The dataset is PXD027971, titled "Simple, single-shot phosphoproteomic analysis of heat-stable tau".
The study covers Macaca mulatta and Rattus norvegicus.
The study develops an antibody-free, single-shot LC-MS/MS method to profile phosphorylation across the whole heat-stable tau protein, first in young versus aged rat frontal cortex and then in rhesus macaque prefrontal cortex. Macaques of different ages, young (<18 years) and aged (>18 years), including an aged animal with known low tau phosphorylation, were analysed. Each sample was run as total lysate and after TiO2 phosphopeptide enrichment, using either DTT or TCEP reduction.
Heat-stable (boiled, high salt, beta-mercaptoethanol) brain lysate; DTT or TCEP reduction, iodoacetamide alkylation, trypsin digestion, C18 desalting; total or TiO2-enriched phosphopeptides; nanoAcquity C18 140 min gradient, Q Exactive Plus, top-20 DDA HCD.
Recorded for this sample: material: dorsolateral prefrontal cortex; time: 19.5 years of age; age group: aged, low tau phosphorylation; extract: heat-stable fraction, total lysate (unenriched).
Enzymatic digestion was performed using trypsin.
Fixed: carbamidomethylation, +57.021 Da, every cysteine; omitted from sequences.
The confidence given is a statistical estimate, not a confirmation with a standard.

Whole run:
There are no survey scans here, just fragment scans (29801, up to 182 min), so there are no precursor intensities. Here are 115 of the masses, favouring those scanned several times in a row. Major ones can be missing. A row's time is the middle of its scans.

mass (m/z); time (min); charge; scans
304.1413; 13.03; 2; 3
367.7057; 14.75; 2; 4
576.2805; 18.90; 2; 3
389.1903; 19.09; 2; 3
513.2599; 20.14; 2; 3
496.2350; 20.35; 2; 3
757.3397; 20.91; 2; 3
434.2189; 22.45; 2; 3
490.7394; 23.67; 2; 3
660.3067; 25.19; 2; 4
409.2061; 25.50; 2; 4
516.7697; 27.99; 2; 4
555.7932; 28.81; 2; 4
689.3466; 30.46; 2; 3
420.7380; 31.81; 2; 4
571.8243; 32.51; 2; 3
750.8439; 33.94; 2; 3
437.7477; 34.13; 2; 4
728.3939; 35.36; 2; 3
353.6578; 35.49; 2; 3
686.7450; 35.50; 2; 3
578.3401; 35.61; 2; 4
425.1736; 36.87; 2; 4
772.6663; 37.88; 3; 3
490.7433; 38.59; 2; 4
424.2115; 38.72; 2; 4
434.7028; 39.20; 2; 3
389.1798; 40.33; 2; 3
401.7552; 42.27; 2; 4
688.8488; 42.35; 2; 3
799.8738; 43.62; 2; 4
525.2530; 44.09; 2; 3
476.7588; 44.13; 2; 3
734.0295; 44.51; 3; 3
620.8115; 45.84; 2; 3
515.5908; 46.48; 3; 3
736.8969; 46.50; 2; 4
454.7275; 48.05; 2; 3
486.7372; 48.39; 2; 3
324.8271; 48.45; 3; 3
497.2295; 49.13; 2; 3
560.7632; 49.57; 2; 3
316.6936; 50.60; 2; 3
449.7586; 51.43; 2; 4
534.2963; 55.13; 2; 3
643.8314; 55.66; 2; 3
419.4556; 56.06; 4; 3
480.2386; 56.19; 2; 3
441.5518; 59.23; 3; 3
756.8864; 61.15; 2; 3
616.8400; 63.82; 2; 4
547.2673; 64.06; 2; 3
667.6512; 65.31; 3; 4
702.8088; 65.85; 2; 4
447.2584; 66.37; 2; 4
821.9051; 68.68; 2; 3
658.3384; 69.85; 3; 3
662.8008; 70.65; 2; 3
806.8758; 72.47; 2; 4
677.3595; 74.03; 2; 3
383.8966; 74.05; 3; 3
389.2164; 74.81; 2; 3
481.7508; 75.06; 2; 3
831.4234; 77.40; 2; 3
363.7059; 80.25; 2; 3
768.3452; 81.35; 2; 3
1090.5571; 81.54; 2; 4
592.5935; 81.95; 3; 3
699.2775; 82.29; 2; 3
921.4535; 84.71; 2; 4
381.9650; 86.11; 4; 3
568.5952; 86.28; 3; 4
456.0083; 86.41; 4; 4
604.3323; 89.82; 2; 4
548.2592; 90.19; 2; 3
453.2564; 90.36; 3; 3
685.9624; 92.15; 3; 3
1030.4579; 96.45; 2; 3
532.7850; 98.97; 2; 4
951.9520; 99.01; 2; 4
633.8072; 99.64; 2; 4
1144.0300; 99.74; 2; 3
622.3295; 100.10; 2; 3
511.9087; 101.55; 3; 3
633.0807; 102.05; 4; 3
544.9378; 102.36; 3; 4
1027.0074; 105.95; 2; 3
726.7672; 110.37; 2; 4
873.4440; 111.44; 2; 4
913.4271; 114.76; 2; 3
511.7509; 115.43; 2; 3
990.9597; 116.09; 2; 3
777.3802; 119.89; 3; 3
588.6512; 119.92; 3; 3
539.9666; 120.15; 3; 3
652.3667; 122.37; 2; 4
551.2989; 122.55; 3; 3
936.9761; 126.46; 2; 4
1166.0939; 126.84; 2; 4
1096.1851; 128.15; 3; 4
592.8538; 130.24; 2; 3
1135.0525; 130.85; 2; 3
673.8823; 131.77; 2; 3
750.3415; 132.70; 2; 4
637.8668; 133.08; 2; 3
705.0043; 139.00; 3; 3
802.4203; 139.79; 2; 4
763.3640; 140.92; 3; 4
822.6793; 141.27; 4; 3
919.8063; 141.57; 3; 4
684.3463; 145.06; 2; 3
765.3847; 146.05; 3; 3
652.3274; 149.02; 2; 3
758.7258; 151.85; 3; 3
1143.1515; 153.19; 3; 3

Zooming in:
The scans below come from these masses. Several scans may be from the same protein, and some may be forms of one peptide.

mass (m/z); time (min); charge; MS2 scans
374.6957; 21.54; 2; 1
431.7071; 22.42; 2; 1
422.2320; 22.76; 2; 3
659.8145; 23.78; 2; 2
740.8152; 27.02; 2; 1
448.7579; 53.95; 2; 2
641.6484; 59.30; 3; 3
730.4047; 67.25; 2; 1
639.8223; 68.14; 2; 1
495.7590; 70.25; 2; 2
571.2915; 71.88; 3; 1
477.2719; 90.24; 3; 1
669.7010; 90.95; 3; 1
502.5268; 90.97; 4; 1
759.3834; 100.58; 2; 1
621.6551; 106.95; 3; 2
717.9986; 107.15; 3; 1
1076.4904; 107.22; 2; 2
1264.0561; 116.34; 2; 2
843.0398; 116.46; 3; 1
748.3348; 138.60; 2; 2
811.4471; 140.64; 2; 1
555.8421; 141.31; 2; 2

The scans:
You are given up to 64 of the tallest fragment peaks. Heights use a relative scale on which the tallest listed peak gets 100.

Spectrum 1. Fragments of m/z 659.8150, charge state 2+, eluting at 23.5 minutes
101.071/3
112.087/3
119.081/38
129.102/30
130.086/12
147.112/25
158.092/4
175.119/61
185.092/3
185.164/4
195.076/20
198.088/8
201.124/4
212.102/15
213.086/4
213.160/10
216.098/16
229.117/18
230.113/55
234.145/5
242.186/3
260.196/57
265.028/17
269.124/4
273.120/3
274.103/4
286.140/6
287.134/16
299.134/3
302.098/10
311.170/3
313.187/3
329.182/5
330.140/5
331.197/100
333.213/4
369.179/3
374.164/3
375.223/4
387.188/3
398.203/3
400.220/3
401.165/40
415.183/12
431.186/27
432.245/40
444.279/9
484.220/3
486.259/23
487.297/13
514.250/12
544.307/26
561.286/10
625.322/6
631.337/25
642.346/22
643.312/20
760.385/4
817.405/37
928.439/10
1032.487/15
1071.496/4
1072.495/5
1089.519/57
Peak labels:
147.112	y1 +K
333.213	y3 +SV
544.307	y5 +PN
631.337	y6 +S
760.385	y7 +E
817.405	y8 +G
1032.487	y10 +SQ
1089.519	y11 +G
230.113	b2 +TQ
287.134	b3 +G
374.164	b4 +S
129.102	y1-H2O
130.086	y1-NH3
928.439	y9-NH3
1071.496	y11-H2O
1072.495	y11-NH3
212.102	b2-H2O
213.086	b2-NH3
269.124	b3-H2O
484.220	b5-H2O
273.120	internal QGS
274.103	internal GES
299.134	internal SPN
330.140	internal GSQG
398.203	internal PNSV
101.071	imm Q
Candidates:
#1 TQGSQGESPNSVK (99%)

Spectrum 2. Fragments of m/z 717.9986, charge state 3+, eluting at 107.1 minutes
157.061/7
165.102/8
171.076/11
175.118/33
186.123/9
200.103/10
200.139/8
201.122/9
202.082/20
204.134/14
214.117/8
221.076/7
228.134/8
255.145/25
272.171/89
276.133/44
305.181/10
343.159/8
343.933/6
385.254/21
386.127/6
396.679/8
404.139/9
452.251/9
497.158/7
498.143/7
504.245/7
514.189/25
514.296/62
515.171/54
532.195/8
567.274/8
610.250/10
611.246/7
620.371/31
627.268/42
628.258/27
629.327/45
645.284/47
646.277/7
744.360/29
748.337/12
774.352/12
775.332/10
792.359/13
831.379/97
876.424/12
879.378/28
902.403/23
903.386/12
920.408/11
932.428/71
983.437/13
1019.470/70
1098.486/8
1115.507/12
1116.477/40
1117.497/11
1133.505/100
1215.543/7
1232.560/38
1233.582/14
Peak labels:
175.118	y1 +R
272.171	y2 +P
385.254	y3 +I
514.296	y4 +E
629.327	y5 +D
744.360	y6 +D
831.379	y7 +S
932.428	y8 +T
1232.560	y11 +VNS
532.195	b5
645.284	b6 +L
792.359	b7 +F
920.408	b8 +Q
1019.470	b9 +V
1133.505	b10 +N
255.145	y2-NH3
1215.543	y11-NH3
514.189	b5-H2O
515.171	b5-NH3
627.268	b6-H2O
628.258	b6-NH3
774.352	b7-H2O
775.332	b7-NH3
902.403	b8-H2O
903.386	b8-NH3
1115.507	b10-H2O
1116.477	b10-NH3
186.123	internal VN-CO
200.139	internal QV-CO
202.082	internal SN
214.117	internal VN
228.134	internal QV
276.133	internal FQ
343.159	internal NDL
404.139	internal SSND
504.245	internal DLFQ
Candidates:
#1 QSSNDLFQVNSTSDDEIPR (99%)

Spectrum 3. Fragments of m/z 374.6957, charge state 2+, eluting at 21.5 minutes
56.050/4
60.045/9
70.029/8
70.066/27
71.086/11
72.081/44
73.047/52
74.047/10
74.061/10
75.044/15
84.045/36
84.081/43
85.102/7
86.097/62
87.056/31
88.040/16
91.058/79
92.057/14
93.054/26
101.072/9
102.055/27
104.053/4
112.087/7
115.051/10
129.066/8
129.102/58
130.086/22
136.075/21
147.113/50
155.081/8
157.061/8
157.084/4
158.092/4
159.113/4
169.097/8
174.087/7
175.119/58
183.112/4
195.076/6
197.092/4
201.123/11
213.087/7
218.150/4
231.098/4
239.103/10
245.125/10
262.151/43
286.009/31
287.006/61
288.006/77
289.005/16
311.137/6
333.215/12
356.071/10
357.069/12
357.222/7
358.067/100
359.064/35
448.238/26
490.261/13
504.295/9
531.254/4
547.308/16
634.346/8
Peak labels:
147.113	y1 +K
333.215	y3 +SV
448.238	y4 +D
547.308	y5 +V
634.346	y6 +S
129.102	y1-H2O
130.086	y1-NH3
87.056	a1
174.087	a2
60.045	imm S
72.081	imm V
84.081	imm K-NH3
88.040	imm D
Candidates:
#1 NSVDSVK (99%)

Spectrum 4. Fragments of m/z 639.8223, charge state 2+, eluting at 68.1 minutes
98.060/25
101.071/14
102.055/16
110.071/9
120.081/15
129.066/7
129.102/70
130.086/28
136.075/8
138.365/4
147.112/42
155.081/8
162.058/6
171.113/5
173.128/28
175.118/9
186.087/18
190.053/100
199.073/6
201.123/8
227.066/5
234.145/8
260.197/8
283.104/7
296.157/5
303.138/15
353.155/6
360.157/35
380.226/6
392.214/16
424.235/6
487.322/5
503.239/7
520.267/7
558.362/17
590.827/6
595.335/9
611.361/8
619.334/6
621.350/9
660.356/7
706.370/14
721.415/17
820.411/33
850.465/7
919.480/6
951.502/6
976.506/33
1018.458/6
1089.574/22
Peak labels:
147.112	y1 +K
234.145	y2 +S
392.214	y4 +SA
520.267	y5 +Q
619.334	y6 +V
706.370	y7 +S
820.411	y8 +N
919.480	y9 +V
976.506	y10 +G
1089.574	y11 +I
190.053	b1 +(ac)-M(ox)
303.138	b2 +I
360.157	b3 +G
129.102	y1-H2O
130.086	y1-NH3
503.239	y5-NH3
296.157	b3-CH4SO
162.058	a1
171.113	internal IG
101.071	imm Q
Candidates:
#1 (ac)-M(ox)IGVNSVQSASK (99%)

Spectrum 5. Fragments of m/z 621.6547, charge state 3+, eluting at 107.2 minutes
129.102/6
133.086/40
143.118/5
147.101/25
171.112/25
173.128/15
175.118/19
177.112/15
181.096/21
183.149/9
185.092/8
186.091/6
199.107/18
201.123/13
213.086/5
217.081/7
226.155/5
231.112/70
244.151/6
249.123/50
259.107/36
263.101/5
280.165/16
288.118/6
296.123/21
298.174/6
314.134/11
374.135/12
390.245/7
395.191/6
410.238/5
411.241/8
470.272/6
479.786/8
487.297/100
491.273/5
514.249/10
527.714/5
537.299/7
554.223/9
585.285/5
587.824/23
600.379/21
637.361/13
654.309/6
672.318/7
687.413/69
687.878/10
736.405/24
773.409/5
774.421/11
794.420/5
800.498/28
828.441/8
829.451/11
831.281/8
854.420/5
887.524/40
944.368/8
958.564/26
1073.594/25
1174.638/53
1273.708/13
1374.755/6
Peak labels:
175.118	y1 +R
390.245	y3 +SK
487.297	y4 +P
244.151	y4++
600.379	y5 +L
687.413	y6 +S
800.498	y7 +L
887.524	y8 +S
958.564	y9 +A
479.786	y9++
1073.594	y10 +D
537.299	y10++
1174.638	y11 +T
587.824	y11++
1273.708	y12 +V
637.361	y12++
1374.755	y13 +T
687.878	y13++
736.405	y14++ +P
491.273	y14+++
470.272	y4-NH3
259.107	b2-H2O
374.135	b3-H2O
249.123	a2
171.112	internal PT-CO
173.128	internal TV-CO
181.096	internal PT-H2O
185.092	internal PS
199.107	internal PT
201.123	internal TV
213.086	internal DP
217.081	internal TD
263.101	internal FD
280.165	internal PTV-H2O
288.118	internal TDA
296.123	internal DPT-H2O
298.174	internal PTV
314.134	internal DPT
514.249	internal PTVTD
585.285	internal PTVTDA
Candidates:
#1 EFDPTVTDASLSLPSKR (99%)

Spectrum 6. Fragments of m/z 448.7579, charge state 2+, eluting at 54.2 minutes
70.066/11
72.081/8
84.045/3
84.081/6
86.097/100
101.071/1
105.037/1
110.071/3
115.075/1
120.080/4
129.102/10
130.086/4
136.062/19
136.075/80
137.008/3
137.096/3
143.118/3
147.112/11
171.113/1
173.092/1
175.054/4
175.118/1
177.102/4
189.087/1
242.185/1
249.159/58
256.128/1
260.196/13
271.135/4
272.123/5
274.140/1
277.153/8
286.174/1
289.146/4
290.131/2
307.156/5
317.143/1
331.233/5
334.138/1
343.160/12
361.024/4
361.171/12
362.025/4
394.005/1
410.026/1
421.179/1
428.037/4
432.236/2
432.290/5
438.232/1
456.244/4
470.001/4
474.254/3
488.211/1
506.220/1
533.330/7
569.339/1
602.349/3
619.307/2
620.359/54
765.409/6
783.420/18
Peak labels:
147.112	y1 +K
260.196	y2 +L
331.233	y3 +A
533.330	y5 +TT
620.359	y6 +S
783.420	y7 +Y
277.153	b2 +LY
129.102	y1-H2O
130.086	y1-NH3
242.185	y2-H2O
602.349	y6-H2O
765.409	y7-H2O
619.307	b6-H2O
249.159	a2
173.092	internal TA
189.087	internal ST
256.128	internal TTA-H2O
272.123	internal STT-H2O
274.140	internal TTA
286.174	internal TAL
290.131	internal STT
361.171	internal STTA
84.081	imm K-NH3
86.097	imm L/I
136.075	imm Y
Candidates:
#1 LYSTTALK (99%)

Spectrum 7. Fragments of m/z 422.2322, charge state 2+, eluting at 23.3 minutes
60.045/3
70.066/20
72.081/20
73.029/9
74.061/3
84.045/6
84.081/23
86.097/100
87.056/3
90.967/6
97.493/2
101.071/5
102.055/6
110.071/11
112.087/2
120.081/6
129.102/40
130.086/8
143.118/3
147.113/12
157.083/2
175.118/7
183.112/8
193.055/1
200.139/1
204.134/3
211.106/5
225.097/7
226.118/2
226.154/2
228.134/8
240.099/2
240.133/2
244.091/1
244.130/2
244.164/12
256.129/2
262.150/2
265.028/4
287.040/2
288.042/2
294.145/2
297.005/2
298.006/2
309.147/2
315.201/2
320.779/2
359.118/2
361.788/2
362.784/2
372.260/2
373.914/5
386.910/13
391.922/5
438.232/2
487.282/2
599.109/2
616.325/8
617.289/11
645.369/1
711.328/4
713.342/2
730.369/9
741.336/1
Peak labels:
147.113	y1 +K
244.164	y2 +P
372.260	y3 +K
487.282	y4 +D
616.325	y5 +E
730.369	y6 +N
228.134	b2 +LN
129.102	y1-H2O
130.086	y1-NH3
226.154	y2-H2O
713.342	y6-NH3
211.106	b2-NH3
200.139	a2
244.091	internal NE
244.130	internal DK
359.118	internal NED
70.066	imm P
84.045	imm E-H2O
84.081	imm K-NH3
86.097	imm L/I
87.056	imm N
102.055	imm E
Candidates:
#1 LNEDKPK (99%)

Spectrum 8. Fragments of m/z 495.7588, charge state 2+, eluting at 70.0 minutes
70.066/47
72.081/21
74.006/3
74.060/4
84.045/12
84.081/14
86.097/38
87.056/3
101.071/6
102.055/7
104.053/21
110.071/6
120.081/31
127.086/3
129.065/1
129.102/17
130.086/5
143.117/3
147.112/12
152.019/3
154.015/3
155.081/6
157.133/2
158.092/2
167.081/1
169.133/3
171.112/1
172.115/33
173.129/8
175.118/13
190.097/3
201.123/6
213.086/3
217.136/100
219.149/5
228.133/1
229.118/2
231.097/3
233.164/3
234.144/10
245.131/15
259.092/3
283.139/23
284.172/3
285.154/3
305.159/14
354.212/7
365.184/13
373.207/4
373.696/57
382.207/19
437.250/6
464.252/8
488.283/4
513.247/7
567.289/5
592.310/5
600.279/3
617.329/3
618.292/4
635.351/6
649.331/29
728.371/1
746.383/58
Peak labels:
147.112	y1 +K
234.144	y2 +S
365.184	y3 +M
464.252	y4 +V
592.310	y5 +Q
649.331	y6 +G
746.383	y7 +P
373.696	y7++
245.131	b2 +ML
129.102	y1-H2O
130.086	y1-NH3
728.371	y7-H2O
217.136	a2
127.086	internal PG-CO
155.081	internal PG
228.133	internal QV
283.139	internal PGQ
285.154	internal GQV
382.207	internal PGQV
513.247	internal PGQVM
600.279	internal PGQVMS
70.066	imm P
72.081	imm V
84.045	imm Q-NH3
84.081	imm K-NH3
86.097	imm L/I
101.071	imm Q
104.053	imm M
Candidates:
#1 MLPGQVMSK (99%)

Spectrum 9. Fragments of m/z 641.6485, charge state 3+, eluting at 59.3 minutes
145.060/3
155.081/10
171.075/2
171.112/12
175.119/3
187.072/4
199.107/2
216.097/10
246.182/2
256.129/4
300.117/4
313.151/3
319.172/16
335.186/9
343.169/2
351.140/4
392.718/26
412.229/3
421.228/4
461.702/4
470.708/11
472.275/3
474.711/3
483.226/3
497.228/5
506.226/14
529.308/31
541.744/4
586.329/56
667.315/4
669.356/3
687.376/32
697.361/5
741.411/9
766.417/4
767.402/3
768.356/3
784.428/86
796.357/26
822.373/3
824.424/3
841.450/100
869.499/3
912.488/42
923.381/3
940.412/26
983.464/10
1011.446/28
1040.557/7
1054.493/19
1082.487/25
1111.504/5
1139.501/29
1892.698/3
Peak labels:
175.119	y1 +R
667.315	y5
796.357	y6 +E
Candidates:
#1 QGLQESSRIQENYNTR (25%)
#2 M(ox)AAAVPQRAWT(ph)VEQLR (15%)
#3 something else (60%)
The fragments do not clearly separate these candidates.

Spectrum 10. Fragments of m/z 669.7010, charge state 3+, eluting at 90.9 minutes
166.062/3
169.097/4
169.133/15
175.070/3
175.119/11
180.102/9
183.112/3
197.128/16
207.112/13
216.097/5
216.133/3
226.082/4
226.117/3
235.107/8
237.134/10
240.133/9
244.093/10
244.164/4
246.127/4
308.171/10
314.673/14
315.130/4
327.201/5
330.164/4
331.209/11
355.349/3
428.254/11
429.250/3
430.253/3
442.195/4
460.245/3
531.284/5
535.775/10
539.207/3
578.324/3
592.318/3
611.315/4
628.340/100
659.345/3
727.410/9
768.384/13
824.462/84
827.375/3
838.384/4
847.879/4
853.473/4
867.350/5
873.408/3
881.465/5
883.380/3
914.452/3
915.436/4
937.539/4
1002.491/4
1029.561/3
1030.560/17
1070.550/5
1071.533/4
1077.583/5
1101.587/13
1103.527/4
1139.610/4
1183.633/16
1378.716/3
Peak labels:
175.119	y1 +R
331.209	y3 +GV
460.245	y4 +E
531.284	y5 +A
628.340	y6 +P
314.673	y6++
727.410	y7 +V
824.462	y8 +P
937.539	y9 +L
1139.610	y11 +SD
1378.716	y14 +PAA
175.070	b2 +SS
1070.550	b11
535.775	b11++
1183.633	b12 +L
592.318	b12++
611.315	y6-NH3
169.097	internal PA
169.133	internal PV-CO
197.128	internal PV
216.133	internal SK
240.133	internal PAA
327.201	internal KPT
442.195	internal PAASD
Candidates:
#1 SSKPTKPAASDLPVPAEGVR (99%)

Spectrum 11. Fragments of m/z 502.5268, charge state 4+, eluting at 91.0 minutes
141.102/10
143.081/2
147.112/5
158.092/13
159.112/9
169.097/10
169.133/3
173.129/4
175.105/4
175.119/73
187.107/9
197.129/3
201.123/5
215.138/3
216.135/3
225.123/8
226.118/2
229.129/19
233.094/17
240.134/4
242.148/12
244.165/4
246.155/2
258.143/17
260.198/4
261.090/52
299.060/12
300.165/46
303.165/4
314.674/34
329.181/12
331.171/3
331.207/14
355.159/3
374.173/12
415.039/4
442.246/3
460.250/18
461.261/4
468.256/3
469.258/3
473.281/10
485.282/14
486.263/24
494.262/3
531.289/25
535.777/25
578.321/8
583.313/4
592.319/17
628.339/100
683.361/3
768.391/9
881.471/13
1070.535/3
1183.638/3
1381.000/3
The same neutral mass as scan 10, at another charge and at about the same time. Shared peaks include that scan's b12, b12++, y1, y3, y4, y5, y6 and y6++.
Peak labels:
175.119	y1 +R
331.207	y3 +GV
460.250	y4 +E
531.289	y5 +A
628.339	y6 +P
314.674	y6++
303.165	b3 +SSK
1070.535	b11
535.777	b11++
1183.638	b12 +L
592.319	b12++
158.092	y1-NH3
143.081	b3-H2O++
469.258	b10-H2O++
583.313	b12-H2O++
141.102	internal PA-CO
169.097	internal PA
169.133	internal PV-CO
197.129	internal PV
216.135	internal SK
240.134	internal PAA
355.159	internal PAEG
494.262	internal PVPAE
Candidates:
#1 SSKPTKPAASDLPVPAEGVR (90%)

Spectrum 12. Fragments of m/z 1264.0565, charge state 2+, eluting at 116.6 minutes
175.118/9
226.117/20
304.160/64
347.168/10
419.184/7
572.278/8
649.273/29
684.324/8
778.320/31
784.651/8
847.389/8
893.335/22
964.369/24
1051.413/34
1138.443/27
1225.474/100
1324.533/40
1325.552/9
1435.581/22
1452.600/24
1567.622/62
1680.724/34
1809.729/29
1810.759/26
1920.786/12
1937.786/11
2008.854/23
Peak labels:
175.118	y1 +R
304.160	y2 +E
419.184	y3 +D
649.273	y5 +TE
778.320	y6 +E
893.335	y7 +D
964.369	y8 +A
1051.413	y9 +S
1138.443	y10 +S
1225.474	y11 +S
1324.533	y12 +V
1452.600	y13 +Q
1567.622	y14 +D
1680.724	y15 +I
1809.729	y16 +E
1937.786	y17 +Q
2008.854	y18 +A
847.389	b8
1435.581	y13-NH3
1920.786	y17-NH3
226.117	b3-H2O
572.278	b6-H2O
347.168	internal QFA
Candidates:
#1 GSVQFAQEIDQVSSSADETEDER (99%)

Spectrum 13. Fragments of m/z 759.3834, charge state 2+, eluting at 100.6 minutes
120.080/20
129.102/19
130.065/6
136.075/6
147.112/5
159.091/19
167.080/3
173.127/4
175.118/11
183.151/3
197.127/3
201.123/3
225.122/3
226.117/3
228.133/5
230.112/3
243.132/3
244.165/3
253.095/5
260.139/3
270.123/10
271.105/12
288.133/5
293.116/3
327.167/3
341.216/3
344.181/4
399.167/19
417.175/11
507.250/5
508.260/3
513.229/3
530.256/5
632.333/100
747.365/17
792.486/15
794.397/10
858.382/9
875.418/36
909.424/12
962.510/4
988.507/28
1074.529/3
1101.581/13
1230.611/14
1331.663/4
Peak labels:
175.118	y1 +R
632.333	y6
747.365	y7 +D
875.418	y8 +Q
988.507	y9 +L
1101.581	y10 +L
1230.611	y11 +E
1331.663	y12 +T
288.133	b2 +WT
417.175	b3 +E
530.256	b4 +L
858.382	y8-NH3
270.123	b2-H2O
399.167	b3-H2O
260.139	a2
225.122	internal EL-H2O
243.132	internal EL
344.181	internal TEL
159.091	imm W
Candidates:
#1 WTELLQDPSTATR (99%)

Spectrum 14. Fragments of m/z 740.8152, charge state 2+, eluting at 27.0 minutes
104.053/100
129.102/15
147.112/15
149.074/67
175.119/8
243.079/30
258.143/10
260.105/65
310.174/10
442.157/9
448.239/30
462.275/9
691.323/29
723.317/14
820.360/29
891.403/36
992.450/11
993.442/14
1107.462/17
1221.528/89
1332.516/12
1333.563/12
Peak labels:
147.112	y1 +K
448.239	y4 +TAE
691.323	y6 +NE
820.360	y7 +E
891.403	y8 +A
992.450	y9 +T
1221.528	y11 +ND
260.105	b2 +MQ
129.102	y1-H2O
258.143	y2-H2O
243.079	b2-NH3
104.053	imm M
Candidates:
#1 MQNDTAENETAEK (99%)

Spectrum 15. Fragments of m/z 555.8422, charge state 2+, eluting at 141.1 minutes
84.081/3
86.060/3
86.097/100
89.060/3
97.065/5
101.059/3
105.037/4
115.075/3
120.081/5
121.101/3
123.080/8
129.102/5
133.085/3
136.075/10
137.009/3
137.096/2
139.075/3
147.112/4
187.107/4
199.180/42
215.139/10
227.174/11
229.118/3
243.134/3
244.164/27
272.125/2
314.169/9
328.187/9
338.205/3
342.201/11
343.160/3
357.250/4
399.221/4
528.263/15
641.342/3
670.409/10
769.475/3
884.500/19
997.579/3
Peak labels:
147.112	y1 +K
244.164	y2 +P
357.250	y3 +I
670.409	y6 +LAE
769.475	y7 +V
884.500	y8 +D
997.579	y9 +L
227.174	b2 +IL
342.201	b3 +D
129.102	y1-H2O
199.180	a2
215.139	internal EI-CO
229.118	internal LD
243.134	internal EI
314.169	internal LAE
328.187	internal LDV
399.221	internal DVLA
84.081	imm K-NH3
86.097	imm L/I
Candidates:
#1 ILDVLAEIPK (99%)

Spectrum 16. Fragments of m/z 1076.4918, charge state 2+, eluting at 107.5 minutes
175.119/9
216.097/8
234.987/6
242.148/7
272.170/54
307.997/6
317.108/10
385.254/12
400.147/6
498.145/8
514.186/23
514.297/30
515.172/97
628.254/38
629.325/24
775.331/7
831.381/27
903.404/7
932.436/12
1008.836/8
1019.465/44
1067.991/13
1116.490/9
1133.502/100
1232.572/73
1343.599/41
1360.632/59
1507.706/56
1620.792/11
Same neutral mass as scan 2, in a different charge state and at about the same time. Recurring here: scan 2's y1, y2, y3, y4, y5, y7, y8 and y11.
Peak labels:
175.119	y1 +R
272.170	y2 +P
385.254	y3 +I
514.297	y4 +E
629.325	y5 +D
831.381	y7 +SD
932.436	y8 +T
1232.572	y11 +VNS
1360.632	y12 +Q
1507.706	y13 +F
1620.792	y14 +L
216.097	b2 +QS
1019.465	b9
1343.599	y12-NH3
400.147	b4-NH3
514.186	b5-H2O
515.172	b5-NH3
628.254	b6-NH3
775.331	b7-NH3
1116.490	b10-NH3
1067.991	parent-NH3++
317.108	internal SND
Candidates:
#1 QSSNDLFQVNSTSDDEIPR (99%)

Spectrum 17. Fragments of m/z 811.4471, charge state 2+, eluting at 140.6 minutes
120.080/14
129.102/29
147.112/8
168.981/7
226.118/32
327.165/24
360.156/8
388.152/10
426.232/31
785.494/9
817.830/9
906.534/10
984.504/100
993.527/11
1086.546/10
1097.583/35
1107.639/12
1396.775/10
Peak labels:
984.504	y9
1097.583	y10 +L
1396.775	y13 +TVV
226.118	b2 +PQ
327.165	b3 +T
426.232	b4 +V
120.080	imm F
Candidates:
#1 PQTVVLPGPAPWGFR (90%)

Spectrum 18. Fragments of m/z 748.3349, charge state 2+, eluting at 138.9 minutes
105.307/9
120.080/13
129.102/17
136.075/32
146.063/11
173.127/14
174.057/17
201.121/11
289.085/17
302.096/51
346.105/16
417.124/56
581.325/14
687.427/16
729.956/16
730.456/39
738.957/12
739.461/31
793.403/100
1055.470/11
Peak labels:
581.325	y5
793.403	y7 +PD
174.057	b1 +(ac)-M
289.085	b2 +D
346.105	b3 +G
129.102	y1-H2O
146.063	a1
302.096	internal DGE
417.124	internal DGED
120.080	imm F
Candidates:
#1 (ac)-MDGEDIPDFSSLK (90%)

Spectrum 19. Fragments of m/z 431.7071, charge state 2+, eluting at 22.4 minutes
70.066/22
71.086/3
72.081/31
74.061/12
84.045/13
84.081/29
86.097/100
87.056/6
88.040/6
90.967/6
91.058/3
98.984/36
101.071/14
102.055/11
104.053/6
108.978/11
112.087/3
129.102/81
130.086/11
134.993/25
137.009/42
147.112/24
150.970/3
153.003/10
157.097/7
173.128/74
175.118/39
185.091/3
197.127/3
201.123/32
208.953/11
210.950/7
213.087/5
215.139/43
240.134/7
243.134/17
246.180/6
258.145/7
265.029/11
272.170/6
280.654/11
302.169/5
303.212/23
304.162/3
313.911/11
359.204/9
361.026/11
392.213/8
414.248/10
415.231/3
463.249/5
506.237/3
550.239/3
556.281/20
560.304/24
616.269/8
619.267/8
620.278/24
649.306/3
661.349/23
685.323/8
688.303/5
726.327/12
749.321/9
Peak labels:
175.118	y1 +R
272.170	y2 +P
359.204	y3 +S
506.237	y4 +M(ox)
620.278	y5 +N
749.321	y6 +E
243.134	b2 +LE
688.303	b6
556.281	y5-CH4SO
685.323	y6-CH4SO
215.139	a2
70.066	imm P
84.045	imm E-H2O
86.097	imm L/I
87.056	imm N
102.055	imm E
104.053	imm M
112.087	imm R-NH3
Candidates:
#1 LENM(ox)SPR (99%)
Looks chimeric with: TVTPASSAK, charge 2, m/z 431.24; its peaks: y1 147.112, b2 201.123, b3 302.169, y4 392.213, y5 463.249, y6 560.304, y7 661.349

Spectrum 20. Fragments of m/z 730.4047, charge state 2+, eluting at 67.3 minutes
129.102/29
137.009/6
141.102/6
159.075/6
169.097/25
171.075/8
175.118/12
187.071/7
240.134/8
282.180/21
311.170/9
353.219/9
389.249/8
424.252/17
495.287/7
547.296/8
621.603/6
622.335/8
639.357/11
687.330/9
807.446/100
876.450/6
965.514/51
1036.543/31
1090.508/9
Peak labels:
175.118	y1 +R
639.357	y7
807.446	y9 +PA
965.514	y11 +GT
1036.543	y12 +A
240.134	b3 +AAP
311.170	b4 +A
424.252	b5 +L
495.287	b6 +A
622.335	y7-NH3
141.102	internal AP-CO
159.075	internal GT
169.097	internal AP
282.180	internal PAL
353.219	internal APAL
Candidates:
#1 AAPALAGTPAPPAGAAR (90%)

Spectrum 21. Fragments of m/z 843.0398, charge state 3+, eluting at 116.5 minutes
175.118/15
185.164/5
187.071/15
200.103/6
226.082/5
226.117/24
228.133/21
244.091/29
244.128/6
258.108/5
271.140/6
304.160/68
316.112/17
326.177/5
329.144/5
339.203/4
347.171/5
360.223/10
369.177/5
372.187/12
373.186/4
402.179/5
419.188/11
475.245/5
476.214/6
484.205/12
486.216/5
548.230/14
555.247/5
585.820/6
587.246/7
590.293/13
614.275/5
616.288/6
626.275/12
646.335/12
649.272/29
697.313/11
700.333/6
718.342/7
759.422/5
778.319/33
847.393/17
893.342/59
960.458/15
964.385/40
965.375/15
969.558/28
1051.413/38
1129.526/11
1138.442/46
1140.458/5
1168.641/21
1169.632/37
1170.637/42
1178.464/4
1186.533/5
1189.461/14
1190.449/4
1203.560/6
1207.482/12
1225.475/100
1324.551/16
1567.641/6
Same neutral mass as scan 12, in a different charge state and at about the same time. Shared peaks include scan 12's y6, y7, y8, y9, y10, y11, y12 and y14.
Peak labels:
175.118	y1 +R
304.160	y2 +E
419.188	y3 +D
548.230	y4 +E
649.272	y5 +T
778.319	y6 +E
893.342	y7 +D
964.385	y8 +A
1051.413	y9 +S
1138.442	y10 +S
1225.475	y11 +S
1324.551	y12 +V
1567.641	y14 +DQ
244.128	b3 +GSV
372.187	b4 +Q
590.293	b6 +FA
718.342	b7 +Q
847.393	b8 +E
1203.560	b11 +IDQ
1207.482	y11-H2O
226.117	b3-H2O
700.333	b7-H2O
1186.533	b11-NH3
187.071	internal AD
200.103	internal AQ
228.133	internal VQ
244.091	internal DQ
258.108	internal QE
316.112	internal ADE
329.144	internal AQE
347.171	internal QFA
476.214	internal FAQE
486.216	internal QEID
Candidates:
#1 GSVQFAQEIDQVSSSADETEDER (99%)

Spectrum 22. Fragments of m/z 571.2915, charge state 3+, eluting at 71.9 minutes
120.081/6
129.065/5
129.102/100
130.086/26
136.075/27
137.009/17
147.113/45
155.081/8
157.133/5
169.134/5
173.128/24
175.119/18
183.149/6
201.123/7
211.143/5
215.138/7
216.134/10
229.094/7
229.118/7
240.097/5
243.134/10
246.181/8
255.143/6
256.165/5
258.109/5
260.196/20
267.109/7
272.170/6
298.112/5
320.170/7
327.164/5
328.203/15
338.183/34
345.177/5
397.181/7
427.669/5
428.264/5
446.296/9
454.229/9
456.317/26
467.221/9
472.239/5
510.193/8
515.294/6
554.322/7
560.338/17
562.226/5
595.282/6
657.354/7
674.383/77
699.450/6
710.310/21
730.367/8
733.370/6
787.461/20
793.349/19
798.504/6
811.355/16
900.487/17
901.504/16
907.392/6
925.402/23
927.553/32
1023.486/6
Peak labels:
147.113	y1 +K
260.196	y2 +L
446.296	y4 +SV
560.338	y5 +N
674.383	y6 +N
787.461	y7 +I
901.504	y8 +N
201.123	b2 +SI
338.183	b3 +H
467.221	b4 +E
595.282	b5 +Q
710.310	b6 +D
811.355	b7 +T
925.402	b8 +N
129.102	y1-H2O
130.086	y1-NH3
215.138	y4-NH3++
657.354	y6-NH3
320.170	b3-H2O
793.349	b7-H2O
397.181	b7-H2O++
907.392	b8-H2O
173.128	a2
229.094	internal NN
240.097	internal EQ-H2O
258.109	internal EQ
267.109	internal HE
510.193	internal HEQD
Candidates:
#1 SIHEQDTNINNSVLK (99%)
Looks chimeric with: SKEQLTPLVK, charge 2, m/z 571.84; its peaks: b2 216.134, y2 246.181, b3 345.177, y4 456.317, y7 798.504, y8 927.553

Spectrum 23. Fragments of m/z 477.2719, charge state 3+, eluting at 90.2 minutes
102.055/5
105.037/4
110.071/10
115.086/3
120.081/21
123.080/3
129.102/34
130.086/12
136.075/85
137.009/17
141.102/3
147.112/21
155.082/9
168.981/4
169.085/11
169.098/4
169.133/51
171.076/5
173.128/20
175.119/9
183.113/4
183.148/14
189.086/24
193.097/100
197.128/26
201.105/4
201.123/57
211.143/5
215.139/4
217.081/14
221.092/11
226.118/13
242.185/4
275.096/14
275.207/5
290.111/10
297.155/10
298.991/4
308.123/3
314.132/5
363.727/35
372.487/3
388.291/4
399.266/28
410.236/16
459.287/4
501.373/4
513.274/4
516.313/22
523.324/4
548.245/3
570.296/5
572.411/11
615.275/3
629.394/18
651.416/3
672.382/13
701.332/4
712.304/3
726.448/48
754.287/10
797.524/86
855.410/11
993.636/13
Peak labels:
147.112	y1 +K
275.207	y2 +K
388.291	y3 +L
501.373	y4 +I
572.411	y5 +A
797.524	y7 +PQ
399.266	y7++
993.636	y9 +PV
221.092	b2 +GY
308.123	b3 +S
129.102	y1-H2O
130.086	y1-NH3
290.111	b3-H2O
615.275	b6-H2O
193.097	a2
297.155	internal PQA
314.132	internal SEP
410.236	internal PQAI
523.324	internal PQAIL
651.416	internal PQAILK
102.055	imm E
136.075	imm Y
Candidates:
#1 GYSEPVPQAILKK (99%)

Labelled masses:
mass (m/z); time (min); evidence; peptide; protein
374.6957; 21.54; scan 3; NSVDSVK; C1H1orf146
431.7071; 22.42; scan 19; LENM(ox)SPR; C1H1orf146
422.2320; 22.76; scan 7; LNEDKPK; FKBP3
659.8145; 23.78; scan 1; TQGSQGESPNSVK; C1H1orf146
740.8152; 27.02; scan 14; MQNDTAENETAEK; CALD1
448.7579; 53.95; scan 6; LYSTTALK; C1H1orf146
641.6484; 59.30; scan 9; QGLQESSRIQENYNTR (only a guess); -
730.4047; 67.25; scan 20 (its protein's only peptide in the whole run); AAPALAGTPAPPAGAAR; CBARP (rests on one peptide)
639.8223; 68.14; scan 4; (ac)-M(ox)IGVNSVQSASK; PSD3
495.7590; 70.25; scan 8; MLPGQVMSK; C1H1orf146
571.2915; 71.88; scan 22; SIHEQDTNINNSVLK; C1H1orf146
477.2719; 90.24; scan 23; GYSEPVPQAILKK; C1H1orf146
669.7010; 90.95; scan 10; SSKPTKPAASDLPVPAEGVR; CALD1
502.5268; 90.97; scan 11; SSKPTKPAASDLPVPAEGVR; CALD1
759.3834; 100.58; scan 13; WTELLQDPSTATR; STX6
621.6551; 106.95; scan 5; EFDPTVTDASLSLPSKR; CALD1
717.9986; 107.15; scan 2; QSSNDLFQVNSTSDDEIPR; C1H1orf146
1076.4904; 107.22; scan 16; QSSNDLFQVNSTSDDEIPR; C1H1orf146
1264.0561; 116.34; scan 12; GSVQFAQEIDQVSSSADETEDER; C1H1orf146
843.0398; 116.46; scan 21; GSVQFAQEIDQVSSSADETEDER; C1H1orf146
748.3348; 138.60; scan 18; (ac)-MDGEDIPDFSSLK; NDEL1
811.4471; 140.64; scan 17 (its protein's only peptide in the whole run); PQTVVLPGPAPWGFR; PDLIM3 (rests on one peptide)
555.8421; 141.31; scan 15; ILDVLAEIPK; NDUFA5

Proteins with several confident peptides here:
- Scans 1, 2, 3, 6, 8, 12, 16, 19, 21, 22 and 23: 9 peptides of BTB/POZ domain-containing protein 8 (C1H1orf146, A0A5F8A6B3). These scans cover residues 820-826, 945-951, 974-988, 994-1006, 1030-1042, 1112-1120, 1255-1262, 1497-1515 and 1538-1560 of its 1964 residues.
- Scans 5, 10, 11 and 14: 3 peptides of Caldesmon 1 (CALD1, F7H4L5). These scans cover residues 120-149 and 705-724 of its 807 residues.